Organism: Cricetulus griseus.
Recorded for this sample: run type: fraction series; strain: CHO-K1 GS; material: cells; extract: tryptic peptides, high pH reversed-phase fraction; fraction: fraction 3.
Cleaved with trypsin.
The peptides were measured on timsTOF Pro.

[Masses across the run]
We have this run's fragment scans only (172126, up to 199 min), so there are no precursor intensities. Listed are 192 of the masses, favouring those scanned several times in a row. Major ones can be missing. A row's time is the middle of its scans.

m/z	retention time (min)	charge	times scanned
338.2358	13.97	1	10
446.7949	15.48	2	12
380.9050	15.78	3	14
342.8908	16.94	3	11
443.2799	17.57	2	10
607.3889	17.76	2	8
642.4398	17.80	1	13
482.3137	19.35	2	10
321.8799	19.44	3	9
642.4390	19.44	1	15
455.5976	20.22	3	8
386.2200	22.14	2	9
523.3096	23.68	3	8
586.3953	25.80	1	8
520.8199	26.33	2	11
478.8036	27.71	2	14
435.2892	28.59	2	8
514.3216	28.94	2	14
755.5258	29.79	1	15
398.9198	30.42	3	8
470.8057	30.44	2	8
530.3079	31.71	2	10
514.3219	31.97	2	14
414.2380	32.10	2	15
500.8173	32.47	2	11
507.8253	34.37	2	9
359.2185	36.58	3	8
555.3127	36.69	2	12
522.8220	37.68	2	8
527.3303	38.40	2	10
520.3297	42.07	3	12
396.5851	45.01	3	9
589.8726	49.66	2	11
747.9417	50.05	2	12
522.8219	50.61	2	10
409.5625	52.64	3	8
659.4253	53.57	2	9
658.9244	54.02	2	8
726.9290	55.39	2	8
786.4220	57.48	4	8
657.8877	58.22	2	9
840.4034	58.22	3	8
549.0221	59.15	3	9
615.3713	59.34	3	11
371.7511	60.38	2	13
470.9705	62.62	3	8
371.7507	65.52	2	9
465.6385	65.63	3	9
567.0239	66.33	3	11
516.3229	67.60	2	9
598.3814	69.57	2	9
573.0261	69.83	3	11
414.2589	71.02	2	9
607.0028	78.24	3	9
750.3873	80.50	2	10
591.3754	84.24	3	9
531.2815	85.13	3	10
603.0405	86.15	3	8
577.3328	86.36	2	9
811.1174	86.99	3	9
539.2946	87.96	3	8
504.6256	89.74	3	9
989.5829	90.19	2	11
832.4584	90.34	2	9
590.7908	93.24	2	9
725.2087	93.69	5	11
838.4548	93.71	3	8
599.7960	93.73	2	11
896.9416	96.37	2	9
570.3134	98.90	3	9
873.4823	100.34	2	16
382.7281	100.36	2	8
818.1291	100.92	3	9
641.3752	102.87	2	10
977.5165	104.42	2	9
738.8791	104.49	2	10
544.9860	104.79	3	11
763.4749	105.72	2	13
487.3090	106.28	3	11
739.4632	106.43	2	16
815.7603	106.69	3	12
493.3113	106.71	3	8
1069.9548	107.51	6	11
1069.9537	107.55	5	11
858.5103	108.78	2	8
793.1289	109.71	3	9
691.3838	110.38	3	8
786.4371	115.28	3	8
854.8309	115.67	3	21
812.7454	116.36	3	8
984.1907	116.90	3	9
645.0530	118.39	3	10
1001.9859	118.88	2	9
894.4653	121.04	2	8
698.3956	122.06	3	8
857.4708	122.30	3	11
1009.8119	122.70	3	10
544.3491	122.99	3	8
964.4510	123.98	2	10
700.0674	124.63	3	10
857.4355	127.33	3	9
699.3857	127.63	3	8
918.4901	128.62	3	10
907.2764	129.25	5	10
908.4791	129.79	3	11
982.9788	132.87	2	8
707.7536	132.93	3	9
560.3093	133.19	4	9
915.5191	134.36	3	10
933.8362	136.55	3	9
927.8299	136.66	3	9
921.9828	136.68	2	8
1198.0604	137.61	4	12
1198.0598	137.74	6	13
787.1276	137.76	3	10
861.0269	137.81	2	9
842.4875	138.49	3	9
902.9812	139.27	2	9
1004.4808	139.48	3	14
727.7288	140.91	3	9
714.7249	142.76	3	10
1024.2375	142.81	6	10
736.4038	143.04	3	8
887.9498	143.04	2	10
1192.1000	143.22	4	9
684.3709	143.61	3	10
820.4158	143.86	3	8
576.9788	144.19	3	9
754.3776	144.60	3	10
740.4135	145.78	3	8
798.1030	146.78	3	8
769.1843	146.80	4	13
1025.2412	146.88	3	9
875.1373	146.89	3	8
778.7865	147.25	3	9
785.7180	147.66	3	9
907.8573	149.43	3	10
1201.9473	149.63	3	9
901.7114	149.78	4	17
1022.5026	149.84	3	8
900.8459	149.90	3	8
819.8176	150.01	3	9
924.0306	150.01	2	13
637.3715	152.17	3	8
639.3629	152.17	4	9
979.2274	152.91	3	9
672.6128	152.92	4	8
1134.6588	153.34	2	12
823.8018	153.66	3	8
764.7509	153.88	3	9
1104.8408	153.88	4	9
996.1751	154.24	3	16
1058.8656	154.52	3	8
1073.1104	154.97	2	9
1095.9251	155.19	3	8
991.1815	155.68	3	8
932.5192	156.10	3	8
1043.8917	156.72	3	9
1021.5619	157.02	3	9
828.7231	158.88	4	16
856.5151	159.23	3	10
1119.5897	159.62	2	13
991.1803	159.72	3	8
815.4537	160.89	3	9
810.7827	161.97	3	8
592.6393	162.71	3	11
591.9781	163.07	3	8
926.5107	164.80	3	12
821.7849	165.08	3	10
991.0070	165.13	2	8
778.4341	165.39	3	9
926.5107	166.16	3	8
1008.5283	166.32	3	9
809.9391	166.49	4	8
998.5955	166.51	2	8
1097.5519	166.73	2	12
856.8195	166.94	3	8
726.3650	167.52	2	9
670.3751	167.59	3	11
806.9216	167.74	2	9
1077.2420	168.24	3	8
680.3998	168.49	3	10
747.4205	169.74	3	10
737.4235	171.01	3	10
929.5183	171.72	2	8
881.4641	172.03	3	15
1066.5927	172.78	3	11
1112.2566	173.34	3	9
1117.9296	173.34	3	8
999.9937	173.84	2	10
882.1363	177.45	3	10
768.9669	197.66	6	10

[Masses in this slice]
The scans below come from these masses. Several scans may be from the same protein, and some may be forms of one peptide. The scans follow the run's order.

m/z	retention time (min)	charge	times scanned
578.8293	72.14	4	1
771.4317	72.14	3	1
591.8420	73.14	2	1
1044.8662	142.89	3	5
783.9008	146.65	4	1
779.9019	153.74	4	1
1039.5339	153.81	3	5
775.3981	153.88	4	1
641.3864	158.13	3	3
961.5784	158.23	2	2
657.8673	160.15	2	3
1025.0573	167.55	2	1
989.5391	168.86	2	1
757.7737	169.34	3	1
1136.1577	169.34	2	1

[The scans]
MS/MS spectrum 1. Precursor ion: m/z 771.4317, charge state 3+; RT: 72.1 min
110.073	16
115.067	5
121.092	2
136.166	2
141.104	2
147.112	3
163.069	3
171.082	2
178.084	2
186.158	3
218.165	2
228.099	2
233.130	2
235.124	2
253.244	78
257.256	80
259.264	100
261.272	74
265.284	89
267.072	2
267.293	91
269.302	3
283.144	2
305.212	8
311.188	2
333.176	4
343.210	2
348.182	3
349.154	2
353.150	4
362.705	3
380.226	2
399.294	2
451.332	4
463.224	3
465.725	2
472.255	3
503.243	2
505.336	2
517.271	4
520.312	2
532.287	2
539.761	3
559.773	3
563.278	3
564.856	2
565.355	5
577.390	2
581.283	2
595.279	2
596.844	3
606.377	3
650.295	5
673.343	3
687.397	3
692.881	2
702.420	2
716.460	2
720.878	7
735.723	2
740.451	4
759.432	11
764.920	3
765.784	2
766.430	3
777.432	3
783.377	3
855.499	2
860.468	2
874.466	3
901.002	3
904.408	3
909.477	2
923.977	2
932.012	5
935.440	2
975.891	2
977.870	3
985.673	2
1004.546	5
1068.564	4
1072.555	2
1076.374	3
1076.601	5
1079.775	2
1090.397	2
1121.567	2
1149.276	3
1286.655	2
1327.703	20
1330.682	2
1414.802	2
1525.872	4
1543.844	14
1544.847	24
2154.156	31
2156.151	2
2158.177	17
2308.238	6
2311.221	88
Peak annotations: 565.355 = y2 +NK(tmtpro) | 702.420 = y3 +H | 759.432 = y4 +G | 380.226 = y4²⁺ | 1327.703 = b6 | 720.878 = b7²⁺ +L | 777.432 = b8²⁺ +L | 874.466 = b10²⁺ +GH | 855.499 = y5-NH3 | 110.073 = immonium H | 305.212 = whole tag
Peptide: (tmtpro)-K(tmtpro)GDEC(cam)ELLGHNK(tmtpro) [probable]
From: Elongation factor Tu (H671_3g10221, A0A061IAR7)

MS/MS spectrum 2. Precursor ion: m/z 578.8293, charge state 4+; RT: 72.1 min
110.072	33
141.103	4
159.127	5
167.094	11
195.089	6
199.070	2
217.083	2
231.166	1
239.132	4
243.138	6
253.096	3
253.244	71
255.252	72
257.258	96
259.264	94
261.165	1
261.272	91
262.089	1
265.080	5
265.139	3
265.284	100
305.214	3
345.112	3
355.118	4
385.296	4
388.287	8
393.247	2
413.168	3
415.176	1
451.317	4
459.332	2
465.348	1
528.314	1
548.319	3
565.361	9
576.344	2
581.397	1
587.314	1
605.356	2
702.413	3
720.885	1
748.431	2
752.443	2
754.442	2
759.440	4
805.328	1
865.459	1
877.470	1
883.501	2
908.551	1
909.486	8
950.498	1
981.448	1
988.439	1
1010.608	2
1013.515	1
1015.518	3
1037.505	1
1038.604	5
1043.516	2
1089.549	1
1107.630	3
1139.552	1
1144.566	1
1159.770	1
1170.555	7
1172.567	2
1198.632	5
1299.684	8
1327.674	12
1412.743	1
Same neutral mass as scan 1, in a different charge state and at about the same time. Shared peaks include that scan's b6, b7²⁺, y2, y3 and y4.
Peak annotations: 451.317 = y1 +K(tmtpro) | 565.361 = y2 +N | 702.413 = y3 +H | 759.440 = y4 +G | 1038.604 = b4 | 1198.632 = b5 +C(cam) | 1327.674 = b6 +E | 720.885 = b7²⁺ +L | 865.459 = b10-H2O²⁺ | 1010.608 = a4 | 1299.684 = a6 | 110.072 = immonium H | 305.214 = whole tag
Peptide: (tmtpro)-K(tmtpro)GDEC(cam)ELLGHNK(tmtpro) [probable]
From: Elongation factor Tu (H671_3g10221, A0A061IAR7)

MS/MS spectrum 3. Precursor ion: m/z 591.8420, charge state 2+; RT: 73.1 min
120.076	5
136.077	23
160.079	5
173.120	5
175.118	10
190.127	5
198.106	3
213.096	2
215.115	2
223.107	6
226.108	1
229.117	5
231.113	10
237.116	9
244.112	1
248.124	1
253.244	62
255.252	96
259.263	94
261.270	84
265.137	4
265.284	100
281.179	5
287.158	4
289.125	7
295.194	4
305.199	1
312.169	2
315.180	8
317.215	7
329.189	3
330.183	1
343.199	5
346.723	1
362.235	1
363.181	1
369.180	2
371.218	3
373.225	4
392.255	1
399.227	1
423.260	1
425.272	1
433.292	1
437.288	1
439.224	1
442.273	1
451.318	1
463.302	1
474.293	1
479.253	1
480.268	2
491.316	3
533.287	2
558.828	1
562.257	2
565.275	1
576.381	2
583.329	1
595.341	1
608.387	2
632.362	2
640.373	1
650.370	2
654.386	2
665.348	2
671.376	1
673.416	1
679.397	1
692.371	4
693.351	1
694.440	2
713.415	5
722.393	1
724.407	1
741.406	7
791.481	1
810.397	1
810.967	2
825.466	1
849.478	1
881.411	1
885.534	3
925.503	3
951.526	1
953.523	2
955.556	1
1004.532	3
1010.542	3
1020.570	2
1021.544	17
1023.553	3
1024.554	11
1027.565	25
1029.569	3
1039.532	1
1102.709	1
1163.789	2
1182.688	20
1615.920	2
Peak annotations: 175.118 = y1 +R | 329.189 = y3 +PG | 442.273 = y4 +I | 692.371 = y6 +YS | 491.316 = b2 +(tmtpro)-SV | 654.386 = b3 +Y | 741.406 = b4 +S | 951.526 = b6 +IP | 215.115 = y2-NH3 | 312.169 = y3-NH3 | 713.415 = a4 | 583.329 = precursor-NH3²⁺ | 136.077 = immonium Y
Peptide: (tmtpro)-SVYSIPGR [uncertain]
From: Elongation factor Tu (H671_3g10221, A0A061IAR7), if the peptide is right

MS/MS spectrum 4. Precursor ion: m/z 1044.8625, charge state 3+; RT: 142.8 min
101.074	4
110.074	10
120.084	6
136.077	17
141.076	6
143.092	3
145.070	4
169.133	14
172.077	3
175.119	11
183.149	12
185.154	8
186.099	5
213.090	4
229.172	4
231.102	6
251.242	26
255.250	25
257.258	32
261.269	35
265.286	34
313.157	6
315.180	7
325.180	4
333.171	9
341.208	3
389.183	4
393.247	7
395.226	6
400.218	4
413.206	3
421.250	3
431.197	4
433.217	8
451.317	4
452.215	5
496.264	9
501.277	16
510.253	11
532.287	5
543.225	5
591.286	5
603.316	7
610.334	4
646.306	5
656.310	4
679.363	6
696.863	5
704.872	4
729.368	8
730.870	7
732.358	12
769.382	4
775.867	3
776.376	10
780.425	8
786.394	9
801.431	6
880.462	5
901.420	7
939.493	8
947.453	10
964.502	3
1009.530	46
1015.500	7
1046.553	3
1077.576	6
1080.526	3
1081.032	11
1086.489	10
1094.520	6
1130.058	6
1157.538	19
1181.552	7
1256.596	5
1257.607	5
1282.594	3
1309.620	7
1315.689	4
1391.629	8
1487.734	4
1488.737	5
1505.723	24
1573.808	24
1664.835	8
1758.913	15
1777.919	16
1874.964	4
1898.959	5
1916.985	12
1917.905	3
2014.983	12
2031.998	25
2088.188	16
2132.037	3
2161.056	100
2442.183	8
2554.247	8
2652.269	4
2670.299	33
Peak annotations: 175.119 = y1 +R | 501.277 = y4 +PQT | 729.368 = y6 +PM | 786.394 = y7 +G | 901.420 = y8 +D | 1086.489 = y10 +AN | 1157.538 = y11 +A | 1256.596 = y12 +V | 780.425 = b4 | 1009.530 = b7 +GTA | 1664.835 = b13 | 1777.919 = b14 +L | 1257.607 = y12 13C
Peptide: (tmtpro)-NM(ox)ITGTAPLDGC(cam)ILVVAANDGPMPQTR [probable]
From: Elongation factor Tu (H671_3g10221, A0A061IAR7)
Probable co-eluting peptide: (tmtpro)-SPPSAGYLVMVSHGASADEPPSLDPVQSFSQEAVNSGR (4+, m/z 1044.51): 433.217 = y4 | 532.287 = y5 | 947.453 = y9 | 964.502 = b7 | 1094.520 = y10 | 1181.552 = y11 | 1309.620 = y12 | 1758.913 = b15 | 1916.985 = b17 | 2014.983 = y19 | 2161.056 = b19 | 2442.183 = b22 | 2670.299 = b24

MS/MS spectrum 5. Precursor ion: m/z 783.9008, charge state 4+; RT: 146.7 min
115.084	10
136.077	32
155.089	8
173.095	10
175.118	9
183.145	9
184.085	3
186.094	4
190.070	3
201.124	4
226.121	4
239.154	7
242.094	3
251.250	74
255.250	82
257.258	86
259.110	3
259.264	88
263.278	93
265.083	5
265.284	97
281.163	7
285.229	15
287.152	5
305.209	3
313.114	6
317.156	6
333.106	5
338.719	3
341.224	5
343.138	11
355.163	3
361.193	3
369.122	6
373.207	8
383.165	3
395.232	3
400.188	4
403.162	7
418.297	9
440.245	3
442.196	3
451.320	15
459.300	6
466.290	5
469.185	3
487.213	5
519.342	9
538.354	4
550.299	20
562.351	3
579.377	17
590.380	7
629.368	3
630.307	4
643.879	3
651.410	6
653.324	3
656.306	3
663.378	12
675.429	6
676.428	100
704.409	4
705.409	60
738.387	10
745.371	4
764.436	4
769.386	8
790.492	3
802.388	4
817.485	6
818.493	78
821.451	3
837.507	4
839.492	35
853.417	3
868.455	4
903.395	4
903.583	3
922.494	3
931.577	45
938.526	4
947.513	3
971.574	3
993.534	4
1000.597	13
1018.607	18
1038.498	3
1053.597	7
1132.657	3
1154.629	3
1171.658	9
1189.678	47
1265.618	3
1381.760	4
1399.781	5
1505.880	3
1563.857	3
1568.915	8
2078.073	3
Peak annotations: 175.118 = y1 +R | 745.371 = y6 | 802.388 = y7 +G | 550.299 = b2 +(tmtpro)-NM | 663.378 = b3 +I | 764.436 = b4 +T | 821.451 = b5 +G | 922.494 = b6 +T | 993.534 = b7 +A | 630.307 = y5-H2O | 738.387 = y7-CH4SO | 853.417 = y8-CH4SO | 1038.498 = y10-CH4SO
Peptide: (tmtpro)-NMITGTAPLDGC(cam)ILVVAANDGPM(ox)PQTR [probable]
From: Elongation factor Tu (H671_3g10221, A0A061IAR7)

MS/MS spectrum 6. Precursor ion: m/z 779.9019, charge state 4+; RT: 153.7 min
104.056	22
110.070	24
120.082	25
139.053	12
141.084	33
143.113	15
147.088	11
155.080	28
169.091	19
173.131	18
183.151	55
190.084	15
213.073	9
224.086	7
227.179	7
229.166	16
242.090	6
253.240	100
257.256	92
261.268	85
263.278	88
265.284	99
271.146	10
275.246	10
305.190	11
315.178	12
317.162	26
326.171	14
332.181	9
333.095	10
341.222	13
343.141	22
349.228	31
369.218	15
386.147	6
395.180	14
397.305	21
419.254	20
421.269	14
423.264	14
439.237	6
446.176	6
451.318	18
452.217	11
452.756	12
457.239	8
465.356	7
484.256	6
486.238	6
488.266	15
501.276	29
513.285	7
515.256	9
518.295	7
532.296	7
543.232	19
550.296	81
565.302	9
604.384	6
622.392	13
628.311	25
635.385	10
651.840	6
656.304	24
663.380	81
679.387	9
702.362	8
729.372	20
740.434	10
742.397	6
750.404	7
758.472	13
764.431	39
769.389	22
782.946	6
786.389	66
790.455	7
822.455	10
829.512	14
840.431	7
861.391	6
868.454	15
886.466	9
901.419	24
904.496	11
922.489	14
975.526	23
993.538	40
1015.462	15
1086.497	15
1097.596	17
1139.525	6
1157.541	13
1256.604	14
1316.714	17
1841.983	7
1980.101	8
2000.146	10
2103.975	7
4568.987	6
Compared with scan 4, the neutral mass is about 15.99 Da lighter. Shared peaks include scan 4's y4, y6, y7, y8, y10, y11 and y12. Shifted by that mass: that scan's b4 to 764.431, b7 to 993.538.
Peak annotations: 501.276 = y4 | 729.372 = y6 +PM | 786.389 = y7 +G | 901.419 = y8 +D | 1015.462 = y9 +N | 1086.497 = y10 +A | 1157.541 = y11 +A | 1256.604 = y12 +V | 419.254 = b1 +(tmtpro)-N | 550.296 = b2 +M | 663.380 = b3 +I | 764.431 = b4 +T | 922.489 = b6 +GT | 993.538 = b7 +A | 484.256 = y4-NH3 | 1139.525 = y11-H2O | 904.496 = b6-H2O | 975.526 = b7-H2O | 635.385 = a3 | 326.171 = int PLD | 656.304 = int PLDGC(cam)I
Peptide: (tmtpro)-NMITGTAPLDGC(cam)ILVVAANDGPMPQTR [secure]
From: Elongation factor Tu (H671_3g10221, A0A061IAR7)

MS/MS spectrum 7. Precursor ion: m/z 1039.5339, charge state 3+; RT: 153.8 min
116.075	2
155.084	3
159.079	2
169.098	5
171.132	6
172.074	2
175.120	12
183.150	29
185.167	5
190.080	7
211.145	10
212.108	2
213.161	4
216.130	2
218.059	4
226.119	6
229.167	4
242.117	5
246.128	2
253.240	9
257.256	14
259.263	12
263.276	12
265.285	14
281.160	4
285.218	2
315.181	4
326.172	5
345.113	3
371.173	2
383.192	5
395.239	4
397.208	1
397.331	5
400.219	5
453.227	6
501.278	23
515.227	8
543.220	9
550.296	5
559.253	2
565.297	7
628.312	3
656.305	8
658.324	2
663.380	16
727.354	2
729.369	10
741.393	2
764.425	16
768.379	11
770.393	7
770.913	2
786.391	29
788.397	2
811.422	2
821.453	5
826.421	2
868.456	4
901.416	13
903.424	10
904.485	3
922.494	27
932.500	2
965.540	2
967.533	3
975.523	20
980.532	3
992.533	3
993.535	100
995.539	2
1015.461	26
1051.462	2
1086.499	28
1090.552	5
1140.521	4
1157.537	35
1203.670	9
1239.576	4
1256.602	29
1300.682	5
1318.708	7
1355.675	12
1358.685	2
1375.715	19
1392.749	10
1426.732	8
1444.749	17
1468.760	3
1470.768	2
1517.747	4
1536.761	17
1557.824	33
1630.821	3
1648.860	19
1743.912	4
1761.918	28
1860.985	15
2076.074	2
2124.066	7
The same neutral mass as scan 6, in a different charge state and at about the same time. The peaks in common include scan 6's y4, y6, y7, y8, y9, y10, y11 and y12.
Peak annotations: 175.120 = y1 +R | 501.278 = y4 +PQT | 729.369 = y6 +PM | 786.391 = y7 +G | 901.416 = y8 +D | 1015.461 = y9 +N | 1086.499 = y10 +A | 1157.537 = y11 +A | 1256.602 = y12 +V | 1355.675 = y13 +V | 1468.760 = y14 +L | 2124.066 = y20 | 550.296 = b2 +(tmtpro)-NM | 663.380 = b3 +I | 764.425 = b4 +T | 821.453 = b5 +G | 922.494 = b6 +T | 993.535 = b7 +A | 1203.670 = b9 +PL | 1318.708 = b10 +D | 1375.715 = b11 +G | 1761.918 = b14 +C(cam)IL | 1860.985 = b15 +V | 768.379 = y7-H2O | 1140.521 = y11-NH3 | 1239.576 = y12-NH3 | 904.485 = b6-H2O | 975.523 = b7-H2O | 1300.682 = b10-H2O | 1358.685 = b11-NH3 | 1517.747 = b12-H2O | 1630.821 = b13-H2O | 1743.912 = b14-H2O | 965.540 = a7 | 169.098 = int AP | 183.150 = int PL-CO | 211.145 = int PL | 213.161 = int LV | 218.059 = int GC(cam) | 226.119 = int PQ | 326.172 = int PLD | 383.192 = int PLDG | 397.208 = int APLD | 543.220 = int PLDGC(cam) | 656.305 = int PLDGC(cam)I
Peptide: (tmtpro)-NMITGTAPLDGC(cam)ILVVAANDGPMPQTR [secure]
From: Elongation factor Tu (H671_3g10221, A0A061IAR7)

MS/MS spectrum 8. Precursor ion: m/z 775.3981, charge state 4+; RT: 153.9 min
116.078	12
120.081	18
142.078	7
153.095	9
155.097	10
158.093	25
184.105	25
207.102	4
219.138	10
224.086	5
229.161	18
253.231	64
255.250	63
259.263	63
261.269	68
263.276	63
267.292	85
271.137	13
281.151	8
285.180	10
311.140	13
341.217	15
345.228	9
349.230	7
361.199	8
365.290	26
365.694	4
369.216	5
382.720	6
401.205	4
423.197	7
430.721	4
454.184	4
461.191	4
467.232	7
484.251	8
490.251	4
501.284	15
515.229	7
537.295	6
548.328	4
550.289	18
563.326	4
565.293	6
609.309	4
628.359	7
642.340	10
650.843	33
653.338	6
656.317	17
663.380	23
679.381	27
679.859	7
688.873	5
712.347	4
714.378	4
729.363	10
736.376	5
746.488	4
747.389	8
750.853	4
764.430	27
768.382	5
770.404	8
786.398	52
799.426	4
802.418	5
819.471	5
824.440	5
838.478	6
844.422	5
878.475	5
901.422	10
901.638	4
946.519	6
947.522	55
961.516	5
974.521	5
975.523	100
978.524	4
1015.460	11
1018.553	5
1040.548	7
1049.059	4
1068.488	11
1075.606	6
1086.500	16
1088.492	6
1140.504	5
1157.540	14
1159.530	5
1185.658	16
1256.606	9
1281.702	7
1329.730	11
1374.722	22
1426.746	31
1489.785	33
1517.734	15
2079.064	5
Against scan 6, the neutral mass is about 18.02 Da lighter. Recurring here: that scan's y4, y6, y7, y8, y9, y10, y11 and y12. Shifted by that mass: scan 6's b7 to 975.523.
Peak annotations: 501.284 = y4 | 729.363 = y6 +PM | 786.398 = y7 +G | 901.422 = y8 +D | 1015.460 = y9 +N | 1086.500 = y10 +A | 1157.540 = y11 +A | 1256.606 = y12 +V | 550.289 = b2 +(tmtpro)-NM | 663.380 = b3 +I | 764.430 = b4 +T | 975.523 = b7 +GT(-h2o)A | 1185.658 = b9 +PL | 1517.734 = b12 +DGC(cam) | 158.093 = y1-NH3 | 484.251 = y4-NH3 | 712.347 = y6-NH3 | 768.382 = y7-H2O | 1068.488 = y10-H2O | 1140.504 = y11-NH3 | 747.389 = b4-NH3 | 341.217 = int VVAA
Peptide: (tmtpro)-NMITGT(-h2o)APLDGC(cam)ILVVAANDGPMPQTR [probable]
From: Elongation factor Tu (H671_3g10221, A0A061IAR7)

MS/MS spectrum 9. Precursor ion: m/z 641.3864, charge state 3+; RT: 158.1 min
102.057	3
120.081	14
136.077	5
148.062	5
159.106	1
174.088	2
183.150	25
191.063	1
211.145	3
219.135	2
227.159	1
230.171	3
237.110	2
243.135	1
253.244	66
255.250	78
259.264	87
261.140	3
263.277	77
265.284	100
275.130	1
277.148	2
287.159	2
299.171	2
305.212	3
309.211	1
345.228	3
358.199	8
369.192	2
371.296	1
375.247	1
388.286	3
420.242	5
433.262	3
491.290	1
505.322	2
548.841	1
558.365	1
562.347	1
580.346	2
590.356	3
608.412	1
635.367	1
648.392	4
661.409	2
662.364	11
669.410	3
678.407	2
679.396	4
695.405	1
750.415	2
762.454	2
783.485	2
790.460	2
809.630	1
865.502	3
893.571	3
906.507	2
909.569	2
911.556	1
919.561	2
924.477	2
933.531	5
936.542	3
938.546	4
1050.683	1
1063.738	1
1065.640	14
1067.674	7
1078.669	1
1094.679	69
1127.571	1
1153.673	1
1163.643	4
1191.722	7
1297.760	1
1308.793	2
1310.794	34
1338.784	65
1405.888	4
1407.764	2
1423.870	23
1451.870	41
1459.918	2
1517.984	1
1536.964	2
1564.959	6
Peak annotations: 148.062 = y1 +E | 261.140 = y2 +I | 358.199 = y3 +P | 420.242 = b1 +(tmtpro)-D | 662.364 = b3 +LE | 1094.679 = b4 +K(tmtpro) | 1191.722 = b5 +P | 1338.784 = b6 +F | 1451.870 = b7 +L | 1564.959 = b8 +L | 243.135 = y2-H2O | 505.322 = a2 | 1310.794 = a6 | 1536.964 = a8 | 120.081 = immonium F | 305.212 = whole tag
Peptide: (tmtpro)-DLEK(tmtpro)PFLLPIE [secure]
From: Elongation factor Tu (H671_3g10221, A0A061IAR7)

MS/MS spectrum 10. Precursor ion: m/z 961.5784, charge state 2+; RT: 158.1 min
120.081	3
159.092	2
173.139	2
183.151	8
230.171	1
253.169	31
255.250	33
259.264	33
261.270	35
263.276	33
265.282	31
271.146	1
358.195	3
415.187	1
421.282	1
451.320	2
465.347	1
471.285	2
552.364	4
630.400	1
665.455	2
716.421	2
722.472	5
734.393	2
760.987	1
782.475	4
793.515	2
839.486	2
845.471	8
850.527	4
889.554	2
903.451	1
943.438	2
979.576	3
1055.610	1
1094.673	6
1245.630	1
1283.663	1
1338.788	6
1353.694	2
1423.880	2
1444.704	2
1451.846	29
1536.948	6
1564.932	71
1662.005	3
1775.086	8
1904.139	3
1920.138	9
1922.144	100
The same neutral mass as scan 9, in a different charge state and at about the same time. The peaks in common include that scan's b4, b6 and y3.
Peak annotations: 358.195 = y3 +PIE | 471.285 = y4 +L | 1094.673 = b4 | 1338.788 = b6 +PF | 1662.005 = b9 +LLP | 1775.086 = b10 +I | 1922.144 = precursor | 120.081 = immonium F
Peptide: (tmtpro)-DLEK(tmtpro)PFLLPIE [probable]
From: Elongation factor Tu (H671_3g10221, A0A061IAR7)

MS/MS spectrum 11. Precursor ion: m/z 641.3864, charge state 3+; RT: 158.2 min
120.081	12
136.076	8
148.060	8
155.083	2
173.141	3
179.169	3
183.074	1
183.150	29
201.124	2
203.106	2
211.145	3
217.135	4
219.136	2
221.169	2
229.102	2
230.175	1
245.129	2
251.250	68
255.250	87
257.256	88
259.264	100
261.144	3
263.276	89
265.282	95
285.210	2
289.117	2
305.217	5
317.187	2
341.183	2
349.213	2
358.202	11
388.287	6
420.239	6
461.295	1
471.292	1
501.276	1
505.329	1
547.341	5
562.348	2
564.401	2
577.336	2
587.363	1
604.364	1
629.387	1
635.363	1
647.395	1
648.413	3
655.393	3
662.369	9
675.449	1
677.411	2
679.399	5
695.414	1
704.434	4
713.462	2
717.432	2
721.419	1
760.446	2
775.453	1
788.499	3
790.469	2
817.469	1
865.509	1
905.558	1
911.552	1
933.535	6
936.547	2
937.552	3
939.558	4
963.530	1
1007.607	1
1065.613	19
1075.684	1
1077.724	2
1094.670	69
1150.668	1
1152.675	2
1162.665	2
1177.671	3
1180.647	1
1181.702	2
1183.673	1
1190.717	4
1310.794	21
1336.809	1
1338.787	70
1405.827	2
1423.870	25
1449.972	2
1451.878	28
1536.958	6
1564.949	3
Same precursor as scan 9 and at about the same time. The peaks in common include that scan's b3, b4, b6, b7, b8, y1, y2 and y3.
Peak annotations: 148.060 = y1 +E | 261.144 = y2 +I | 358.202 = y3 +P | 695.414 = y9²⁺ | 420.239 = b1 +(tmtpro)-D | 662.369 = b3 +LE | 1094.670 = b4 +K(tmtpro) | 1338.787 = b6 +PF | 1451.878 = b7 +L | 1564.949 = b8 +L | 587.363 = b5-H2O²⁺ | 717.432 = b7-H2O²⁺ | 505.329 = a2 | 1310.794 = a6 | 1423.870 = a7 | 1536.958 = a8 | 471.292 = int PFLL | 120.081 = immonium F
Peptide: (tmtpro)-DLEK(tmtpro)PFLLPIE [secure]
From: Elongation factor Tu (H671_3g10221, A0A061IAR7)

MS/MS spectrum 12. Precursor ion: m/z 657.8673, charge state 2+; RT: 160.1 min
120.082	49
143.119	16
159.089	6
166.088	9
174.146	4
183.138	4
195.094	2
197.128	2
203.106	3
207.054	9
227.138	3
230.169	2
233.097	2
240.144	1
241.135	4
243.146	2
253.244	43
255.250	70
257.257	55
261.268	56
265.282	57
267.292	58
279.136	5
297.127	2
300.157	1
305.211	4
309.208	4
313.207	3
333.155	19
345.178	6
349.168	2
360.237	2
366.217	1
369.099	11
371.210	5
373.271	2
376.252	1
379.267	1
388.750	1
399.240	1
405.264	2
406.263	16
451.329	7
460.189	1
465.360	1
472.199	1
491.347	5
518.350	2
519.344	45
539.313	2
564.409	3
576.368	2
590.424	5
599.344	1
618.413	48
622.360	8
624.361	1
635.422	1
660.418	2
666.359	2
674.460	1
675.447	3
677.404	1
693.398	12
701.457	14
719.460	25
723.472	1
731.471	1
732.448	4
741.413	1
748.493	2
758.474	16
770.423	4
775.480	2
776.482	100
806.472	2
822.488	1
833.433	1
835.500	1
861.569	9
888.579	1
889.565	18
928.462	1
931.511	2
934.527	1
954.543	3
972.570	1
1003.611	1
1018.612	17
Peak annotations: 166.088 = y1 +F | 297.127 = y2 +M | 406.263 = b1 +(tmtpro)-T | 519.344 = b2 +I | 618.413 = b3 +V | 719.460 = b4 +T | 776.482 = b5 +G | 889.565 = b6 +I | 1018.612 = b7 +E | 701.457 = b4-H2O | 758.474 = b5-H2O | 491.347 = a2 | 590.424 = a3 | 861.569 = a6 | 300.157 = int GIE | 120.082 = immonium F | 305.211 = whole tag
Peptide: (tmtpro)-TIVTGIEMF [secure]
From: Elongation factor Tu (H671_3g10221, A0A061IAR7)

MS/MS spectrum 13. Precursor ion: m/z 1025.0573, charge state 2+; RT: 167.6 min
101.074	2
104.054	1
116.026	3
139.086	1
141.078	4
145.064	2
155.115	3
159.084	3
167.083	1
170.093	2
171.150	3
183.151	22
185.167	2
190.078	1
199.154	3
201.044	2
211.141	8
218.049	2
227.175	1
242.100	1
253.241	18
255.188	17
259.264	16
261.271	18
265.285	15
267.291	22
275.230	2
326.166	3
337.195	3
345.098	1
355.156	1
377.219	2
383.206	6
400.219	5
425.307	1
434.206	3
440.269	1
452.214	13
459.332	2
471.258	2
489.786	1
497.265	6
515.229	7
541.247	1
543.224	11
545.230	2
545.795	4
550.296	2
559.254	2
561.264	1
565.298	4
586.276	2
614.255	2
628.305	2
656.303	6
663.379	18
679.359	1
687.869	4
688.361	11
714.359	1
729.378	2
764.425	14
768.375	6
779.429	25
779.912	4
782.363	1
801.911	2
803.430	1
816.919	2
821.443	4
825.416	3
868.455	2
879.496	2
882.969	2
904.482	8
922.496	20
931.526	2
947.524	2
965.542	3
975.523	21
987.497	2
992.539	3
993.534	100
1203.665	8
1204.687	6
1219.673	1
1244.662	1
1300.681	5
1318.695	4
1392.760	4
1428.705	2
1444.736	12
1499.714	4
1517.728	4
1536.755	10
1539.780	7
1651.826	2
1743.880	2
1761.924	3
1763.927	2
Compared with scan 6, the neutral mass is about 1067.48 Da lighter. The peaks in common include that scan's b2, b3, b4, b6 and b7.
Peak annotations: 550.296 = b2 +(tmtpro)-NM | 663.379 = b3 +I | 764.425 = b4 +T | 821.443 = b5 +G | 922.496 = b6 +T | 993.534 = b7 +A | 1203.665 = b9 +PL | 1318.695 = b10 +D | 1761.924 = b14 | 803.430 = b5-H2O | 904.482 = b6-H2O | 975.523 = b7-H2O | 1300.681 = b10-H2O | 1517.728 = b12-H2O | 965.542 = a7 | 543.224 = int PLDGC(cam) | 656.303 = int PLDGC(cam)I | 104.054 = immonium M
Peptide: (tmtpro)-NMITGTAPLDGC(cam)ILVVA [secure]
From: Elongation factor Tu (H671_3g10221, A0A061IAR7)

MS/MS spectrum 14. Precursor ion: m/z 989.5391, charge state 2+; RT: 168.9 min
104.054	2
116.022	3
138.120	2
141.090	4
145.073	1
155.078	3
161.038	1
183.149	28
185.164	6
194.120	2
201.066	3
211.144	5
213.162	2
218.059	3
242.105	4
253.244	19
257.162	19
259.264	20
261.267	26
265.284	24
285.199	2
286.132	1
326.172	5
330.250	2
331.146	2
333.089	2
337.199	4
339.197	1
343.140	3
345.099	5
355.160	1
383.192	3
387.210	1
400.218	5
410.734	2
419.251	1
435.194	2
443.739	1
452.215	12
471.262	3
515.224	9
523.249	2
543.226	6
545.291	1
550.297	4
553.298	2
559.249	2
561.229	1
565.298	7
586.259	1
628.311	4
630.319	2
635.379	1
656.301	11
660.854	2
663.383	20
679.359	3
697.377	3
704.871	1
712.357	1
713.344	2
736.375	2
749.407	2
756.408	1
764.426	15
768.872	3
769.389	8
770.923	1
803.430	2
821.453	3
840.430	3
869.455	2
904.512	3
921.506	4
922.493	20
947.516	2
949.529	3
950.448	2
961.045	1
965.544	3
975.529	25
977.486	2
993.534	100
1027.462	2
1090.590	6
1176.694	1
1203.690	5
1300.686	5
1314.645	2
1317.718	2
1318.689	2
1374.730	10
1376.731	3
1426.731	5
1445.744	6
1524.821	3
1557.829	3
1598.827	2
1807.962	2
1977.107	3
Against scan 13, the neutral mass is about 71.04 Da lighter. Recurring here: that scan's b2, b3, b4, b5, b6, b7, b9 and b10.
Peak annotations: 419.251 = b1 +(tmtpro)-N | 550.297 = b2 +M | 663.383 = b3 +I | 764.426 = b4 +T | 821.453 = b5 +G | 922.493 = b6 +T | 993.534 = b7 +A | 1090.590 = b8 +P | 1203.690 = b9 +L | 1318.689 = b10 +D | 803.430 = b5-H2O | 975.529 = b7-H2O | 1300.686 = b10-H2O | 635.379 = a3 | 965.544 = a7 | 326.172 = int PLD | 383.192 = int PLDG | 543.226 = int PLDGC(cam) | 104.054 = immonium M
Peptide: (tmtpro)-NMITGTAPLDGC(cam)ILVV [secure]
From: Elongation factor Tu (H671_3g10221, A0A061IAR7)

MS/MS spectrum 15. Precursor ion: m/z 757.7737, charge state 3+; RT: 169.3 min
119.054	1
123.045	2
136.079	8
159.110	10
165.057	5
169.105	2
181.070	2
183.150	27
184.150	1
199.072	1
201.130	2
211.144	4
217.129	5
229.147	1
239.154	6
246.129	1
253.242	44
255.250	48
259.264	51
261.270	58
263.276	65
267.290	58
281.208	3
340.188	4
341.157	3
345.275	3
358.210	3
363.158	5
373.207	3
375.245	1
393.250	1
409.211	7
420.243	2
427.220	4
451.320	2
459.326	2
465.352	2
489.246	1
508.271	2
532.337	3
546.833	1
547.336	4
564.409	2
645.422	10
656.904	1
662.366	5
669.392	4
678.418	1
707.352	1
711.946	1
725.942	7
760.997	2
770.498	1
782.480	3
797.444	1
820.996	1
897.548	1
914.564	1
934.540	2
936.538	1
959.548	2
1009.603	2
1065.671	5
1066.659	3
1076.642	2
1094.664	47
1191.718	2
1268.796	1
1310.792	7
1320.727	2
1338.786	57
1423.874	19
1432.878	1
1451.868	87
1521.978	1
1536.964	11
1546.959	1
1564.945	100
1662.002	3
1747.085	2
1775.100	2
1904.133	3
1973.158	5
Compared with scan 10, the neutral mass is about 349.16 Da heavier. Recurring here: scan 10's b4, b6, b9 and b10. Shifted by that mass: scan 10's y3 to 707.352 (y6 here).
Peak annotations: 707.352 = y6 | 420.243 = b1 +(tmtpro)-D | 662.366 = b3 +LE | 1094.664 = b4 +K(tmtpro) | 1191.718 = b5 +P | 1338.786 = b6 +F | 1451.868 = b7 +L | 1564.945 = b8 +L | 1662.002 = b9 +P | 1775.100 = b10 +I | 1904.133 = b11 +E | 1973.158 = b12-H2O | 1310.792 = a6 | 1423.874 = a7 | 1536.964 = a8 | 1747.085 = a10 | 340.188 = int PIE | 358.210 = int PFL | 427.220 = int PIES
Peptide: (tmtpro)-DLEK(tmtpro)PFLLPIESVY [secure]
From: Elongation factor Tu (H671_3g10221, A0A061IAR7)

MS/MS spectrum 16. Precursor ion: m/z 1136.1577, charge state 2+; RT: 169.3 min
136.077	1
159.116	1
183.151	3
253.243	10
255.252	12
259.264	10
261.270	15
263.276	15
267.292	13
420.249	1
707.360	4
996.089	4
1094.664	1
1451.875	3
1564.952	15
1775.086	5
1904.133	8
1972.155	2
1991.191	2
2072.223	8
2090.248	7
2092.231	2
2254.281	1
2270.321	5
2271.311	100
Same neutral mass as scan 15, at another charge and at about the same time. The peaks in common include that scan's b1, b4, b7, b8, b10, b11 and y6.
Peak annotations: 707.360 = y6 | 420.249 = b1 +(tmtpro)-D | 1094.664 = b4 +LEK(tmtpro) | 1451.875 = b7 +PFL | 1564.952 = b8 +L | 1775.086 = b10 +PI | 1904.133 = b11 +E | 1991.191 = b12 +S | 996.089 = b12²⁺ | 2090.248 = b13 +V | 2072.223 = b13-H2O | 2271.311 = precursor | 136.077 = immonium Y
Peptide: (tmtpro)-DLEK(tmtpro)PFLLPIESVY [secure]
From: Elongation factor Tu (H671_3g10221, A0A061IAR7)

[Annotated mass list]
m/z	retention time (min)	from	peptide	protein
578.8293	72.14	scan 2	(tmtpro)-K(tmtpro)GDEC(cam)ELLGHNK(tmtpro)	Elongation factor Tu (A0A061IAR7)
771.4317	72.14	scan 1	(tmtpro)-K(tmtpro)GDEC(cam)ELLGHNK(tmtpro)	Elongation factor Tu (A0A061IAR7)
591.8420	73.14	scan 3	(tmtpro)-SVYSIPGR (only a guess)	Elongation factor Tu (A0A061IAR7), if the peptide is right
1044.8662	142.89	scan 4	(tmtpro)-NM(ox)ITGTAPLDGC(cam)ILVVAANDGPMPQTR	Elongation factor Tu (A0A061IAR7)
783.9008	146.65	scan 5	(tmtpro)-NMITGTAPLDGC(cam)ILVVAANDGPM(ox)PQTR	Elongation factor Tu (A0A061IAR7)
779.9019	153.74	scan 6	(tmtpro)-NMITGTAPLDGC(cam)ILVVAANDGPMPQTR	Elongation factor Tu (A0A061IAR7)
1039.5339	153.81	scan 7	(tmtpro)-NMITGTAPLDGC(cam)ILVVAANDGPMPQTR	Elongation factor Tu (A0A061IAR7)
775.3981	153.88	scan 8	(tmtpro)-NMITGT(-h2o)APLDGC(cam)ILVVAANDGPMPQTR	Elongation factor Tu (A0A061IAR7)
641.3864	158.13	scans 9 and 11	(tmtpro)-DLEK(tmtpro)PFLLPIE	Elongation factor Tu (A0A061IAR7)
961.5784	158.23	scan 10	(tmtpro)-DLEK(tmtpro)PFLLPIE	Elongation factor Tu (A0A061IAR7)
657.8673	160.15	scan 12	(tmtpro)-TIVTGIEMF	Elongation factor Tu (A0A061IAR7)
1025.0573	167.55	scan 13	(tmtpro)-NMITGTAPLDGC(cam)ILVVA	Elongation factor Tu (A0A061IAR7)
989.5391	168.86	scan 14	(tmtpro)-NMITGTAPLDGC(cam)ILVV	Elongation factor Tu (A0A061IAR7)
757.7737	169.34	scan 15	(tmtpro)-DLEK(tmtpro)PFLLPIESVY	Elongation factor Tu (A0A061IAR7)
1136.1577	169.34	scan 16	(tmtpro)-DLEK(tmtpro)PFLLPIESVY	Elongation factor Tu (A0A061IAR7)

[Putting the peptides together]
- Scans 1, 2, 4, 5, 6, 7, 8, 9, 10, 11, 12, 13, 14, 15 and 16: 7 peptides of Elongation factor Tu (H671_3g10221, A0A061IAR7). These scans cover residues 136-162, 259-272, 292-303 and 307-315 of its 458 residues. Scan 3 may belong here too.